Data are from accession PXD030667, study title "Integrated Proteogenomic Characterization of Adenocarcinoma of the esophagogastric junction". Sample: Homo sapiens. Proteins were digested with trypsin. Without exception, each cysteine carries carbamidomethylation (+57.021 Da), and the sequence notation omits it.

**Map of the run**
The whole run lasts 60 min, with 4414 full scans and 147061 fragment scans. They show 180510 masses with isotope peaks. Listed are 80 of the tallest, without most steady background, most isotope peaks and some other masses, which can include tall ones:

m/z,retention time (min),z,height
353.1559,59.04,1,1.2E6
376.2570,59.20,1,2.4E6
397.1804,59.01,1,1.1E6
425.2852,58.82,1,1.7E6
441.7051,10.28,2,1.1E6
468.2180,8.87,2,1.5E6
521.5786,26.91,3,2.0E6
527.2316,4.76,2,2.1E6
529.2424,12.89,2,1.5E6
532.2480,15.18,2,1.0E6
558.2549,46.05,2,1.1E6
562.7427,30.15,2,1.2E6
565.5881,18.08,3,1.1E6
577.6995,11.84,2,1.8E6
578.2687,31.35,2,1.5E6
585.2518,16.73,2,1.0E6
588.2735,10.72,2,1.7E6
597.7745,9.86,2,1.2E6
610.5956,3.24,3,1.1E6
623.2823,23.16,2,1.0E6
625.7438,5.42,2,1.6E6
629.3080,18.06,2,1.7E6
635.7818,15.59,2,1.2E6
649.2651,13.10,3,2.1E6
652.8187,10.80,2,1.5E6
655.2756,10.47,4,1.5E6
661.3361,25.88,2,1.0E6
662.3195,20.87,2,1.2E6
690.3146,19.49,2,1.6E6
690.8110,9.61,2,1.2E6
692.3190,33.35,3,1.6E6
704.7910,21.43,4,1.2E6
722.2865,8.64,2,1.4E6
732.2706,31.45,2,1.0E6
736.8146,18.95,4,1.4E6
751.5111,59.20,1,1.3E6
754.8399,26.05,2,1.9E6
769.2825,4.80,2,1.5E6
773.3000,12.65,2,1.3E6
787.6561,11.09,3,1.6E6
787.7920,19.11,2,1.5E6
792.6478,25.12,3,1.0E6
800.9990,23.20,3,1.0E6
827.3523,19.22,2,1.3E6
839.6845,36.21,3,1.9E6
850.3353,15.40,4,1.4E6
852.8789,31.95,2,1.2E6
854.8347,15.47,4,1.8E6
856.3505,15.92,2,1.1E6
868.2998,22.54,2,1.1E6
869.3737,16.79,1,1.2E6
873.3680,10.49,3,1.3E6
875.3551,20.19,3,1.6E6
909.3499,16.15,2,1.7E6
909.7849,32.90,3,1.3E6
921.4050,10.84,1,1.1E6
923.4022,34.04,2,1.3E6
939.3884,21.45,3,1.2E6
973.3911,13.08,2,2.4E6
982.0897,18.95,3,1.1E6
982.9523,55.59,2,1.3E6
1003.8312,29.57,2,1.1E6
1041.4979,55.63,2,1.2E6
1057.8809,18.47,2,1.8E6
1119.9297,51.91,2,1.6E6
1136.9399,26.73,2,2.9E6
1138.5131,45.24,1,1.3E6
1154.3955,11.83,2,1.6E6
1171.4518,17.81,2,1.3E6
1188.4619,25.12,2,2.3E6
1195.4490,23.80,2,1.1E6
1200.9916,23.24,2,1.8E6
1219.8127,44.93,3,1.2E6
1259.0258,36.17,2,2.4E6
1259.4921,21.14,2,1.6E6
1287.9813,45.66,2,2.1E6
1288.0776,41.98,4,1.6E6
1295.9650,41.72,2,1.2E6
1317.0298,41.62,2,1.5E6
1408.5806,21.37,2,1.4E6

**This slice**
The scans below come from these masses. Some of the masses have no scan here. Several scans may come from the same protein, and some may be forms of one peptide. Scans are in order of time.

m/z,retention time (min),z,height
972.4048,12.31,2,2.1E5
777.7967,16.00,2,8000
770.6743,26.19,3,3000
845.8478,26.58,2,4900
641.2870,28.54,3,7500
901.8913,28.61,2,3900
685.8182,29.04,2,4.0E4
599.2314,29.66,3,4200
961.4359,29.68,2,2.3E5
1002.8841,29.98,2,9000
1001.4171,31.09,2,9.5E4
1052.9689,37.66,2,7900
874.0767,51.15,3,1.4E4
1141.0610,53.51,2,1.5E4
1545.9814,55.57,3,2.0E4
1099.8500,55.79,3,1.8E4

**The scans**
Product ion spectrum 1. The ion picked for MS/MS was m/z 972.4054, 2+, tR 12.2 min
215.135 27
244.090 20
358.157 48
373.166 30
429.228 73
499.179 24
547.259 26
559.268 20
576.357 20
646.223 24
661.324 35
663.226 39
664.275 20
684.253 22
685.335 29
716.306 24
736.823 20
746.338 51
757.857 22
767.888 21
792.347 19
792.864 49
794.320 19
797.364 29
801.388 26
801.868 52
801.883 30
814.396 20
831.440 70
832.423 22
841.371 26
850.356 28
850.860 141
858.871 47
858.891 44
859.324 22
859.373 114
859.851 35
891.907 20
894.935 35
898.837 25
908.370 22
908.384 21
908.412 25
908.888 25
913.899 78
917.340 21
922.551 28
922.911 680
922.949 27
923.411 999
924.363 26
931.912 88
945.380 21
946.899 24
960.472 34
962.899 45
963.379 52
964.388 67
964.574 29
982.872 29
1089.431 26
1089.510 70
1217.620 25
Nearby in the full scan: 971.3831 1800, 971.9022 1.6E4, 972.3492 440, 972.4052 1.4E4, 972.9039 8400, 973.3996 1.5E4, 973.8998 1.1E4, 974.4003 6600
Peptide call: no confident match

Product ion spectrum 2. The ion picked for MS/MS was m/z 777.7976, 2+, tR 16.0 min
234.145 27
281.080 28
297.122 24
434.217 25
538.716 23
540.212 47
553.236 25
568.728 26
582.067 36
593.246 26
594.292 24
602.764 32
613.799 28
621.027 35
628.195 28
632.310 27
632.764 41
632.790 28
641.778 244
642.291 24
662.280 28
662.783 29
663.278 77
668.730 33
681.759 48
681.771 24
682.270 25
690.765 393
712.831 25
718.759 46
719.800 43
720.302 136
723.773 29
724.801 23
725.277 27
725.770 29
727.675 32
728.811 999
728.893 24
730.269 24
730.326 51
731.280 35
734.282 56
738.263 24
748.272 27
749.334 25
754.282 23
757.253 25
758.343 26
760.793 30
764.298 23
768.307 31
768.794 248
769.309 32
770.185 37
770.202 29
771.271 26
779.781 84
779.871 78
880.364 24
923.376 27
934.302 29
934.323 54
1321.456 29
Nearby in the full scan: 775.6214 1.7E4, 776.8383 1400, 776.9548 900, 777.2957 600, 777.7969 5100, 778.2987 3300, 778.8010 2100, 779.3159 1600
Peptide call: no confident match

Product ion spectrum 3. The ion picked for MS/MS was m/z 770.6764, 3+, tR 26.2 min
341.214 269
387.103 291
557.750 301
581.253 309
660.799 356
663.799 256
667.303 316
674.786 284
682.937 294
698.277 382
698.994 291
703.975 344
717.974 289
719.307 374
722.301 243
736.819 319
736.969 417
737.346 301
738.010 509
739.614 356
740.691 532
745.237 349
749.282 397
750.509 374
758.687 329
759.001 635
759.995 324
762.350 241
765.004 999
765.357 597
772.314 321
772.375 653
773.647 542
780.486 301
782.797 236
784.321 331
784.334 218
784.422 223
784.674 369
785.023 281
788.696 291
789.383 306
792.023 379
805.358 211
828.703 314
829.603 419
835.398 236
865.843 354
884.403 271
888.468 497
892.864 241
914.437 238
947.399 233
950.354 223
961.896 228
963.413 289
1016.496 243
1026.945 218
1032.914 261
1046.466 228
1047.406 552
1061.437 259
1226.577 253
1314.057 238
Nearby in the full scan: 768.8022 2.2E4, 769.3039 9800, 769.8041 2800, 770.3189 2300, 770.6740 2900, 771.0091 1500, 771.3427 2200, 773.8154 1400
Peptide call: EKPKVSDSDNNEGSS(+79.97)FPAPPK
Estimated confidence: 0.25
Also possible: EKPKVSDSDNNEGS(+79.97)SFPAPPK - 0.15; EKPKVSDS(+79.97)DNNEGSSFPAPPK - 0.15; EKPKVS(+79.97)DSDNNEGSSFPAPPK - 0.05
Same sequence; the site is what is uncertain.
From: Isoform FYB-130 of FYN-binding protein 1 (FYB1, O15117-2), if the peptide is right
Marked peaks (first sequence): 341.214 y3, 663.799 b12-NH3++, 738.010 parent-H3PO4+++, 765.004 parent-NH3+++, 784.422 b7, 805.358 y7-H2O, 892.864 b16-NH3++, 1026.945 y19++, 1226.577 y12-H3PO4

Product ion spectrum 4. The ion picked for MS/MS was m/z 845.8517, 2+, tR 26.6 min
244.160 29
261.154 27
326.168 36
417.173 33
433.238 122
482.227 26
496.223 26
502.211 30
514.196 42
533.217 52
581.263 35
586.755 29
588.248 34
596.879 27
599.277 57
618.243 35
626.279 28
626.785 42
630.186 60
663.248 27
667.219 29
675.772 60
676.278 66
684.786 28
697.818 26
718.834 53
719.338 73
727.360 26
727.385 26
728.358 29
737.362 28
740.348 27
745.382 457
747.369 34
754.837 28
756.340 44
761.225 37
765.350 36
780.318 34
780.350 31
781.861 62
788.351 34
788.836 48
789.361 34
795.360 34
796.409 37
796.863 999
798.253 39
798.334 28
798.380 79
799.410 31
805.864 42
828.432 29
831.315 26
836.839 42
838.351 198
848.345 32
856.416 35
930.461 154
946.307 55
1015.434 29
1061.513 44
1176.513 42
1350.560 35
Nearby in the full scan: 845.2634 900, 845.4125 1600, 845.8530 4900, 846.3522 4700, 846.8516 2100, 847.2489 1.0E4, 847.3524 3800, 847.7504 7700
Peptide call: SM(+15.99)S(+79.97)LDMGQPSQANTK
Estimated confidence: 0.50
Also possible: S(+79.97)M(+15.99)SLDMGQPSQANTK - 0.40
Same sequence; the site is what is uncertain.
From: Neurofibromin (NF1, P21359)
Marked peaks (first sequence): 417.173 b4-H3PO4, 433.238 y4, 599.277 int PSQANT, 630.186 b5, 663.248 b6-H3PO4, 727.385 y7-H2O, 728.358 y7-NH3, 745.382 y7, 761.225 b6, 796.863 parent-H3PO4++, 836.839 parent-H2O++, 856.416 y8-NH3, 930.461 y9, 946.307 b8, 1061.513 y10, 1176.513 y11

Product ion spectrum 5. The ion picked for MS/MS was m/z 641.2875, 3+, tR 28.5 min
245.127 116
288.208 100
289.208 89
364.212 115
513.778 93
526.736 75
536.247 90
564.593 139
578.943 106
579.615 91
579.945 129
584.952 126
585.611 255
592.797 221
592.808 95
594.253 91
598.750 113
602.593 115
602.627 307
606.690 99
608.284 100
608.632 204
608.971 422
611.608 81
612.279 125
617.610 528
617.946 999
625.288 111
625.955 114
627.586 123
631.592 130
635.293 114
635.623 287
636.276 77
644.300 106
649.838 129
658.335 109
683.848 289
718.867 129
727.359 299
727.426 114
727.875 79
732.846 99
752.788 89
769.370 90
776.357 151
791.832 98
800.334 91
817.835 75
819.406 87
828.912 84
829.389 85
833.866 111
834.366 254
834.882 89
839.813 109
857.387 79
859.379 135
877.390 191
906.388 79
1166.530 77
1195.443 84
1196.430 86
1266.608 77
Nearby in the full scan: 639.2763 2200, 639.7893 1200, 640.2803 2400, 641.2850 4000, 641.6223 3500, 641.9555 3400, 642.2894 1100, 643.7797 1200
Peptide call: APSDSS(+79.97)LGTPSDGRPELR
Estimated confidence: 0.65
Also possible: APSDSSLGT(+79.97)PSDGRPELR - 0.15
Same sequence; the site is what is uncertain.
From: Cdc42-interacting protein 4 (TRIP10, Q15642)
Marked peaks (first sequence): 288.208 y2, 364.212 y6++, 513.778 y9++, 592.808 y11++, 608.632 parent-H3PO4+++, 608.971 parent-H3PO4+++ 13C, 617.610 y17+++, 617.946 y17+++ 13C, 635.293 parent-H2O+++, 635.623 parent-NH3+++, 683.848 y13-H3PO4++, 727.359 y14-H3PO4++, 727.426 y6, 732.846 y13++, 776.357 y14++, 817.835 b16++, 833.866 y15++, 877.390 y16++, 1195.443 b12

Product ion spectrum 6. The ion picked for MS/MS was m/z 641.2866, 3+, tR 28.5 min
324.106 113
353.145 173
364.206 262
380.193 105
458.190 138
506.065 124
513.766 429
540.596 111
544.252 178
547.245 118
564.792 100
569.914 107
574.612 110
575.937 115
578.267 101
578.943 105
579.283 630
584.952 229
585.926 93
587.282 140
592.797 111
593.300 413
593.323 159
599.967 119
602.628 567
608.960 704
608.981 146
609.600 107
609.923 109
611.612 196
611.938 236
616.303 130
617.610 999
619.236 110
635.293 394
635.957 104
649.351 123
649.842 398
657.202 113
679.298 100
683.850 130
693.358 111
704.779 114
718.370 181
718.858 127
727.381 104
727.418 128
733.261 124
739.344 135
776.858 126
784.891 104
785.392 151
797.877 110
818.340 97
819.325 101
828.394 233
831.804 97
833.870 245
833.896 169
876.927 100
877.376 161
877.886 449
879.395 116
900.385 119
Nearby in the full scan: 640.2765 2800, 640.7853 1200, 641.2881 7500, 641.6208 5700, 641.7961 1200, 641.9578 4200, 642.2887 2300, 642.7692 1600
Peptide call: APSDSS(+79.97)LGTPSDGRPELR
Estimated confidence: 0.95
From: Cdc42-interacting protein 4 (TRIP10, Q15642)
Marked peaks: 353.145 b4-H2O, 364.206 y6++, 458.190 b5, 513.766 y9++, 592.797 y11++, 617.610 y17+++, 635.293 parent-H2O+++, 649.351 y12++, 683.850 y13-H3PO4++, 704.779 b14++, 727.381 y14-H3PO4++, 727.418 y6, 784.891 y15-H3PO4++, 785.392 y15-H3PO4++ 13C, 828.394 y16-H3PO4++, 833.870 y15++, 876.927 y17-H3PO4++, 877.376 y16++

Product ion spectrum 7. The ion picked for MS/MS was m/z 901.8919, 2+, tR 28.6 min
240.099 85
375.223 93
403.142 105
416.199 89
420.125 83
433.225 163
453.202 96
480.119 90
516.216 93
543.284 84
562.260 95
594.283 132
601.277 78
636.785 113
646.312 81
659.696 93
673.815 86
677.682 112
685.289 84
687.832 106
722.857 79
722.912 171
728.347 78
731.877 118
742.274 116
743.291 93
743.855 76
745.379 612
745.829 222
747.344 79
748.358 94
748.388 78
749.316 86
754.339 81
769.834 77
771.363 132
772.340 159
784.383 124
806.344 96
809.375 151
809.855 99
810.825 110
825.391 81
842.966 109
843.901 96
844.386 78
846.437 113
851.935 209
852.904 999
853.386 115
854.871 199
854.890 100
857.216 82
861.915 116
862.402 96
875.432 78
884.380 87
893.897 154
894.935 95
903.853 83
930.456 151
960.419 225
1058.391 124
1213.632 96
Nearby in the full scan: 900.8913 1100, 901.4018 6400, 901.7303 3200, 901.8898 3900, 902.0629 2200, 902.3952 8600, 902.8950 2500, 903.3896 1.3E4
Peptide call: KSMS(+79.97)LDMGQPSQANTK
Estimated confidence: 0.55
Also possible: KS(+79.97)MSLDMGQPSQANTK - 0.30
Same sequence; the site is what is uncertain.
From: Neurofibromin (NF1, P21359)
Marked peaks (first sequence): 416.199 b4-H3PO4, 543.284 y5-H2O, 636.785 b12-H3PO4++, 728.347 y7-NH3, 742.274 b6, 745.379 y7, 852.904 parent-H3PO4++, 930.456 y9, 960.419 b9-H3PO4, 1058.391 b9

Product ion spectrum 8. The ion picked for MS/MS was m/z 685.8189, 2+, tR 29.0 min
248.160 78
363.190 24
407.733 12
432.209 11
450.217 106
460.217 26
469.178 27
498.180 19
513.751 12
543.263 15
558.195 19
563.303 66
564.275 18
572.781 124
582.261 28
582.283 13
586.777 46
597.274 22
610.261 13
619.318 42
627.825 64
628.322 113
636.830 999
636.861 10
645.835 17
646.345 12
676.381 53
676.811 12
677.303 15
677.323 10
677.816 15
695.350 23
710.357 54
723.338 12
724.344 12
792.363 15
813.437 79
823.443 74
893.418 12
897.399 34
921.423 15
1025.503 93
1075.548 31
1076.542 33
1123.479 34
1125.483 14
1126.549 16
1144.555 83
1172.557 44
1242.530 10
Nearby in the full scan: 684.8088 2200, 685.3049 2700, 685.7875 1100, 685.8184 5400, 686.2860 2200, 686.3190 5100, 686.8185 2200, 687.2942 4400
Peptide call: KS(+79.97)FDHLISDTK
Estimated confidence: 0.99
From: Neurofibromin (NF1, P21359)
Marked peaks: 248.160 y2, 363.190 y3, 432.209 y4-H2O, 450.217 y4, 460.217 b4-H3PO4, 558.195 b4, 563.303 y5, 572.781 y10-H3PO4++, 597.274 b5-H3PO4, 636.830 parent-H3PO4++, 676.381 y6, 676.811 parent-H2O++, 677.303 parent-NH3++, 710.357 b6-H3PO4, 813.437 y7, 823.443 b7-H3PO4, 921.423 b7, 1025.503 b9-H3PO4, 1075.548 y9, 1076.542 y9 13C, 1123.479 b9, 1126.549 b10-H3PO4, 1144.555 y10-H3PO4, 1242.530 y10

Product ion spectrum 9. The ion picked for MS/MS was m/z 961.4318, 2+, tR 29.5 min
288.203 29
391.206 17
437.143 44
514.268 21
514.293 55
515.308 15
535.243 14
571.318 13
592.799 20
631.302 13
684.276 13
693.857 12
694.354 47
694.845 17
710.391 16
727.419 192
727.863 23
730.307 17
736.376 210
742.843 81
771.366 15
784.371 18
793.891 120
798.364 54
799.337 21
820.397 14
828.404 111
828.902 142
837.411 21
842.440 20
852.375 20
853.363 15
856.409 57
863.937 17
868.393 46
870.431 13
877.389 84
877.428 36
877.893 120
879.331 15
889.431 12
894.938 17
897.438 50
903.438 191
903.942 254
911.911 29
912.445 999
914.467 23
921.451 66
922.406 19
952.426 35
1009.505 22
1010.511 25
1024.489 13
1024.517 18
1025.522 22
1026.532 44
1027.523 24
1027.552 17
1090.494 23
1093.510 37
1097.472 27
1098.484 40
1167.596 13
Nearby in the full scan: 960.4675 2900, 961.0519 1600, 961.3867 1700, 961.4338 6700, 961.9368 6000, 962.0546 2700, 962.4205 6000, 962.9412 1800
Same neutral mass as scan 6, in a different charge state. A modification may sit on another residue here, which would move the fragments between the two sites. Shared peaks include that scan's y6, y11++ and y16++.
Peptide call: APS(+79.97)DSSLGTPSDGRPELR
Estimated confidence: 0.99
From: Cdc42-interacting protein 4 (TRIP10, Q15642)
Marked peaks: 288.203 y2, 514.293 y4, 592.799 y11++, 710.391 y6-NH3, 727.419 y6, 727.863 y14-NH3++, 736.376 y14++, 793.891 y15++, 798.364 b9-H3PO4, 828.404 y16-H3PO4++, 828.902 y16-H3PO4++ 13C, 842.440 y7, 868.393 y16-H2O++, 877.389 y16++, 877.893 y16++ 13C, 912.445 parent-H3PO4++, 952.426 parent-H2O++, 1009.505 y9-NH3, 1010.511 y9-NH3 13C, 1026.532 y9, 1097.472 b12-H3PO4

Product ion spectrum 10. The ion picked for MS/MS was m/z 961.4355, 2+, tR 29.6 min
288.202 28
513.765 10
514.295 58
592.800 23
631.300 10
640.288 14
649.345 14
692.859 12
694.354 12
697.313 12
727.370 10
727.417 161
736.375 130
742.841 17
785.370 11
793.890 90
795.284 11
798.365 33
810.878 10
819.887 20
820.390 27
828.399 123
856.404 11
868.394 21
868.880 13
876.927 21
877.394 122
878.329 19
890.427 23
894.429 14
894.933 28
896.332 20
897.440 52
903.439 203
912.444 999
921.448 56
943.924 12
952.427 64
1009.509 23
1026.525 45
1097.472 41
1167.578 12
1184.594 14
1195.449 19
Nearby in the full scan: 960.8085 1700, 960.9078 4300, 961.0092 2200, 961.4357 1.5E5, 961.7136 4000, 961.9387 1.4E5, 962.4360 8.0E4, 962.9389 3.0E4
Same precursor as scan 9 and at about the same time. Recurring here: that scan's y2, y4, y6, y9, y11++, y14++, y15++ and y16++.
Peptide call: APS(+79.97)DSSLGTPSDGRPELR
Estimated confidence: 0.95
From: Cdc42-interacting protein 4 (TRIP10, Q15642)
Marked peaks: 288.202 y2, 513.765 y9++, 514.295 y4, 592.800 y11++, 640.288 b7-H3PO4, 649.345 y12++, 692.859 y13++, 697.313 b8-H3PO4, 727.370 y14-H2O++, 727.417 y6, 736.375 y14++, 785.370 y15-NH3++, 793.890 y15++, 795.284 b8, 798.365 b9-H3PO4, 828.399 y16-H3PO4++, 868.880 y16-NH3++, 876.927 y17-H3PO4++, 877.394 y16++, 878.329 b9-H2O, 896.332 b9, 912.444 parent-H3PO4++, 952.427 parent-H2O++, 1009.509 y9-NH3, 1026.525 y9, 1097.472 b12-H3PO4, 1167.578 y11-NH3, 1184.594 y11, 1195.449 b12

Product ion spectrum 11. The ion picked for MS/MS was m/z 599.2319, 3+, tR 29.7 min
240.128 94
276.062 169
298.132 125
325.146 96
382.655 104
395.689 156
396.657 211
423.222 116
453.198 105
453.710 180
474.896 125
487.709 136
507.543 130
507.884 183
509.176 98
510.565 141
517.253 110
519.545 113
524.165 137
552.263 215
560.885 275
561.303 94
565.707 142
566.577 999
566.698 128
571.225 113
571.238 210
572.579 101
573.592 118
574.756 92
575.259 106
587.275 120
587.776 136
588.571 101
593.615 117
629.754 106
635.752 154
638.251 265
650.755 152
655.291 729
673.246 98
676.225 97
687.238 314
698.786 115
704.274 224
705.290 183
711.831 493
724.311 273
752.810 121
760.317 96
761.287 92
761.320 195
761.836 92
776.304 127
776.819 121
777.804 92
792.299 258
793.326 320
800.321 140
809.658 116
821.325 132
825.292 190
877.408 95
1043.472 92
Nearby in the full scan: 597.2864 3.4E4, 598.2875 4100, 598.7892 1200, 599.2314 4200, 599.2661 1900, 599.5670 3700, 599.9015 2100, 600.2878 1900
Peptide call: DCIHEHLS(+79.97)GDEFEK
Estimated confidence: 0.99
From: Transcription factor E2F8 (E2F8, A0AVK6)
Marked peaks: 276.062 b2, 325.146 y5-H2O++, 396.657 b6++, 423.222 y3, 453.198 b7++, 453.710 y8-H3PO4++, 487.709 b8-H3PO4++, 552.263 y4, 566.577 parent-H3PO4+++, 571.238 y9++, 635.752 y10++, 638.251 b11-H3PO4++, 655.291 y11-H3PO4++, 687.238 b11++, 704.274 y11++, 711.831 y12-H3PO4++, 724.311 y6, 776.304 b13-H3PO4++, 792.299 b6, 793.326 y7-H3PO4, 825.292 b13++, 1043.472 y9-H3PO4

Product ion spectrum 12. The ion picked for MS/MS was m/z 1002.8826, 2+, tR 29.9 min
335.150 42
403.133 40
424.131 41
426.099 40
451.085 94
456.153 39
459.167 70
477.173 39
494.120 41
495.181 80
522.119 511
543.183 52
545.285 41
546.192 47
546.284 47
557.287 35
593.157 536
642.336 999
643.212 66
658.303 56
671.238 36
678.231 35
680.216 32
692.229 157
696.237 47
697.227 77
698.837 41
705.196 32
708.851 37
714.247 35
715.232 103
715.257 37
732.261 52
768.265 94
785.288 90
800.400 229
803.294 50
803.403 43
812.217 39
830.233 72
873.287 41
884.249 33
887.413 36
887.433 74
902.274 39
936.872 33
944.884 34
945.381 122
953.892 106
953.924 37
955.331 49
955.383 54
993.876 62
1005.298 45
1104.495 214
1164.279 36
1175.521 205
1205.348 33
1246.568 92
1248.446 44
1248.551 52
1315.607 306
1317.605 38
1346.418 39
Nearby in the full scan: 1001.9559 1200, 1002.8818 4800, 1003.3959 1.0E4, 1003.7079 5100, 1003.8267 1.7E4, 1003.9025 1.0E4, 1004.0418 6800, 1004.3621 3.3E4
Peptide call: GNSSMDS(+79.97)AAGCSGTPPICR
Estimated confidence: 0.85
Also possible: GNSS(+79.97)MDSAAGCSGTPPICR - 0.10; GNS(+79.97)SMDSAAGCSGTPPICR - 0.05
Same sequence; the site is what is uncertain.
From: Neurofibromin (NF1, P21359)
Marked peaks (first sequence): 335.150 y2, 459.167 b5-H2O, 477.173 b5, 545.285 y4, 642.336 y5, 658.303 y13-H3PO4++, 732.261 b8-H3PO4, 800.400 y7, 803.294 b9-H3PO4, 812.217 b8-H2O, 830.233 b8, 884.249 b9-NH3, 887.433 y8, 953.892 parent-H3PO4++, 993.876 parent-H2O++, 1104.495 y10, 1175.521 y11, 1205.348 b12, 1246.568 y12, 1315.607 y13-H3PO4, 1346.418 b14-NH3

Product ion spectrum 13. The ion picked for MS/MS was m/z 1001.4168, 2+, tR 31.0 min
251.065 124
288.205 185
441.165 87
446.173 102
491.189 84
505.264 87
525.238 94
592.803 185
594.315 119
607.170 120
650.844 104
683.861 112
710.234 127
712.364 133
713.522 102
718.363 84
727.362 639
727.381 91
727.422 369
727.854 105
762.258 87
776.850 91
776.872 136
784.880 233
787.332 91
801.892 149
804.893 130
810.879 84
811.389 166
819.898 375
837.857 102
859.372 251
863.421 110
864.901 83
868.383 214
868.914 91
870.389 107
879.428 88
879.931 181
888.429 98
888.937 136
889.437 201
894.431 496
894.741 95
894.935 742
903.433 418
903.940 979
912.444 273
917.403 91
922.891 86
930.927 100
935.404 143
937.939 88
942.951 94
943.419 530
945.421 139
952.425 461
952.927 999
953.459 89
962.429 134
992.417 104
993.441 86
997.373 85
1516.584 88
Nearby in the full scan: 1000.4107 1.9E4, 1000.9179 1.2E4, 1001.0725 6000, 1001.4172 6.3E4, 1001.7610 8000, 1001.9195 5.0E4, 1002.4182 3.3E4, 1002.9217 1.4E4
Compared with scan 10, this peptide measures about 79.96 Da heavier. Recurring here: scan 10's y2, y6 and y11++.
Peptide call: APS(+79.97)DSS(+79.97)LGTPSDGRPELR
Estimated confidence: 0.65
Also possible: APS(+79.97)DSSLGTPS(+79.97)DGRPELR - 0.10; APS(+79.97)DS(+79.97)SLGTPSDGRPELR - 0.10
Same sequence; the site is what is uncertain.
From: Cdc42-interacting protein 4 (TRIP10, Q15642)
Marked peaks (first sequence): 288.205 y2, 505.264 y9-NH3++, 592.803 y11++, 607.170 b6-H3PO4, 683.861 y13-H3PO4++, 727.381 y14-H3PO4++, 727.422 y6, 784.880 y15-H3PO4++, 868.383 y16-H3PO4++, 912.444 y8-NH3, 952.425 parent-H3PO4++, 952.927 parent-H3PO4++ 13C, 992.417 parent-H2O++

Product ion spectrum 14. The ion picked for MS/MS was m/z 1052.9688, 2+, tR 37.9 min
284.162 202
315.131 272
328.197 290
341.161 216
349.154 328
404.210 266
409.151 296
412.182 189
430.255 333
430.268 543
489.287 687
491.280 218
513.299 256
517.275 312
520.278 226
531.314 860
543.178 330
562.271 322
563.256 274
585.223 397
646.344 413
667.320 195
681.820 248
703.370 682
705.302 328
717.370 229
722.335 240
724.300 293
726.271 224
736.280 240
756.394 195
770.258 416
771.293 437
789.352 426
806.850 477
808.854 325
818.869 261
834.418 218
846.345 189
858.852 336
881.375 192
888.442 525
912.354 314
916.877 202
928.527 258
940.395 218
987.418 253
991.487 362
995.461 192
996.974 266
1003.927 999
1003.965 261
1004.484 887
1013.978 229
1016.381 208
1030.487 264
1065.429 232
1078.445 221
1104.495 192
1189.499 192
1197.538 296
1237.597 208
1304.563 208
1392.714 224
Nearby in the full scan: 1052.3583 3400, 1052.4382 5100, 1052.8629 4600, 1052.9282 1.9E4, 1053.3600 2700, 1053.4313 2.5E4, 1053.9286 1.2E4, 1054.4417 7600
Peptide call: KGSMISVMS(+79.97)SEGNADTPVSK
Estimated confidence: 0.90
Also possible: KGSMISVMSS(+79.97)EGNADTPVSK - 0.10
Same sequence; the site is what is uncertain.
From: Neurofibromin (NF1, P21359)
Marked peaks (first sequence): 430.268 y4, 513.299 y5-H2O, 517.275 b5, 531.314 y5, 646.344 y6, 703.370 b7, 717.370 y7, 789.352 b16-H3PO4++, 834.418 b8, 888.442 y9, 916.877 y17++, 1003.965 parent-H3PO4++, 1104.495 y11, 1304.563 y13-H3PO4

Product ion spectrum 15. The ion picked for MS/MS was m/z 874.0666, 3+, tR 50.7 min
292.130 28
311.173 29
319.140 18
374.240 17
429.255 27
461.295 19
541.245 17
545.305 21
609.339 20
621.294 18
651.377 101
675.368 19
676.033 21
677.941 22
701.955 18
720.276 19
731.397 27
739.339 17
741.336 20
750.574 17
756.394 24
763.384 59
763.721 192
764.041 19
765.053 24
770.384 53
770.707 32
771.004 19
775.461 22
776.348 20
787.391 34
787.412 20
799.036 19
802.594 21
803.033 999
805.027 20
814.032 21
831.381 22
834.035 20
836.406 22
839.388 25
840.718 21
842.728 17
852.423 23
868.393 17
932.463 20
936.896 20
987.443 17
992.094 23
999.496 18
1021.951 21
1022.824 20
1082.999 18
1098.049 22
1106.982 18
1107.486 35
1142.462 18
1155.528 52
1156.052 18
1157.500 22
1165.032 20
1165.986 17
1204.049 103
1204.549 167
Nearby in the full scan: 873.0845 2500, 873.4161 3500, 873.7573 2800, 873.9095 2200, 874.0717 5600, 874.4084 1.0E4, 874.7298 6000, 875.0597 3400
Peptide call: NVPPGLDEYNPFSDSRT(+79.97)PPPGGVK
Estimated confidence: 0.25
Also possible: NVPPGLDEYNPFSDS(+79.97)RTPPPGGVK - 0.10; NVPPGLDEY(+79.97)NPFSDSRTPPPGGVK - 0.10; NVPPGLDEYNPFS(+79.97)DSRTPPPGGVK - 0.10
Same sequence; the site is what is uncertain.
From: Secretory carrier-associated membrane protein 1 (SCAMP1, O15126), if the peptide is right
Marked peaks (first sequence): 311.173 b3, 651.377 y7, 803.033 y22+++, 868.393 parent-NH3+++, 1021.951 y18++, 1106.982 y20++, 1107.486 y20++ 13C, 1155.528 y21++, 1204.049 y22++, 1204.549 y22++ 13C

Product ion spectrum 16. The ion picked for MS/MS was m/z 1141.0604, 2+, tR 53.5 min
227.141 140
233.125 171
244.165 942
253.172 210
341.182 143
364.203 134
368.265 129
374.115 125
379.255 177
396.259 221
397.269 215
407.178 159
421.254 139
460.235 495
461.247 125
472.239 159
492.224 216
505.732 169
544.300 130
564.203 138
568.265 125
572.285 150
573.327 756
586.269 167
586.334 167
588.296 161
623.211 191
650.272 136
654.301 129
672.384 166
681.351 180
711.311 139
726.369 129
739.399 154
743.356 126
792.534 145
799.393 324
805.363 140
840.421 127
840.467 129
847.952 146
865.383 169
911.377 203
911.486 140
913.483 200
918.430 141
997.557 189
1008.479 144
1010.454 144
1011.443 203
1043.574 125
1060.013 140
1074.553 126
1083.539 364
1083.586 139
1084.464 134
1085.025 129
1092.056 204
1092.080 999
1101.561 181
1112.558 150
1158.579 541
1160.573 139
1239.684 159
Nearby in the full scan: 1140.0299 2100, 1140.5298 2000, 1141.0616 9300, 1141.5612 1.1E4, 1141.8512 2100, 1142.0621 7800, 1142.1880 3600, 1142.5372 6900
Peptide call: KVS(+79.97)VSESNVLLDEEVLTDPK
Estimated confidence: 0.40
Also possible: KVSVS(+79.97)ESNVLLDEEVLTDPK - 0.35; KVSVSES(+79.97)NVLLDEEVLTDPK - 0.15
Same sequence; the site is what is uncertain.
From: Neurofibromin (NF1, P21359)
Marked peaks (first sequence): 227.141 y2-NH3, 244.165 y2, 341.182 y3-H2O, 374.115 int DEE, 396.259 b4-H3PO4, 460.235 y4, 573.327 y5, 672.384 y6, 805.363 b14++, 911.377 b8, 1010.454 b9, 1092.080 parent-H3PO4++, 1158.579 y10

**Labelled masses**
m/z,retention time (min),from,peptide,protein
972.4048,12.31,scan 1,unknown,-
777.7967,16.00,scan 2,unknown,-
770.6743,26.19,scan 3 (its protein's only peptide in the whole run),EKPKVSDSDNNEGSS(+79.97)FPAPPK (only a guess),"FYB1, if the peptide is right (rests on one peptide)"
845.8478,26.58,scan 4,SM(+15.99)S(+79.97)LDMGQPSQANTK (site uncertain),NF1
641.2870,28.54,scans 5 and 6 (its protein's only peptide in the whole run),APSDSS(+79.97)LGTPSDGRPELR,TRIP10 (rests on one peptide)
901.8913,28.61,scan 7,KSMS(+79.97)LDMGQPSQANTK (site uncertain),NF1
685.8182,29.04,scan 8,KS(+79.97)FDHLISDTK,NF1
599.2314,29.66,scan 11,DCIHEHLS(+79.97)GDEFEK,E2F8
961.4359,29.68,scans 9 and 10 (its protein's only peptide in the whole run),APS(+79.97)DSSLGTPSDGRPELR,TRIP10 (rests on one peptide)
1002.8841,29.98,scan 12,GNSSMDS(+79.97)AAGCSGTPPICR (site uncertain),NF1
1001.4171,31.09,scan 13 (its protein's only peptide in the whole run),APS(+79.97)DSS(+79.97)LGTPSDGRPELR (site uncertain),TRIP10 (rests on one peptide)
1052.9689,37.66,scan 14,KGSMISVMS(+79.97)SEGNADTPVSK (site uncertain),NF1
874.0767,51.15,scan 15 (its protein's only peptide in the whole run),NVPPGLDEYNPFSDSRT(+79.97)PPPGGVK (only a guess),"SCAMP1, if the peptide is right (rests on one peptide)"
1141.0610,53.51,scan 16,KVS(+79.97)VSESNVLLDEEVLTDPK (site uncertain),NF1
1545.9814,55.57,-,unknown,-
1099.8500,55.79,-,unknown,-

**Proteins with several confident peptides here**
- Scans 4, 7, 8, 12, 14 and 16: 6 peptides of Neurofibromin (NF1, P21359). These scans cover residues 663-681, 874-893, 2520-2535, 2542-2552 and 2595-2614 of its 2839 residues.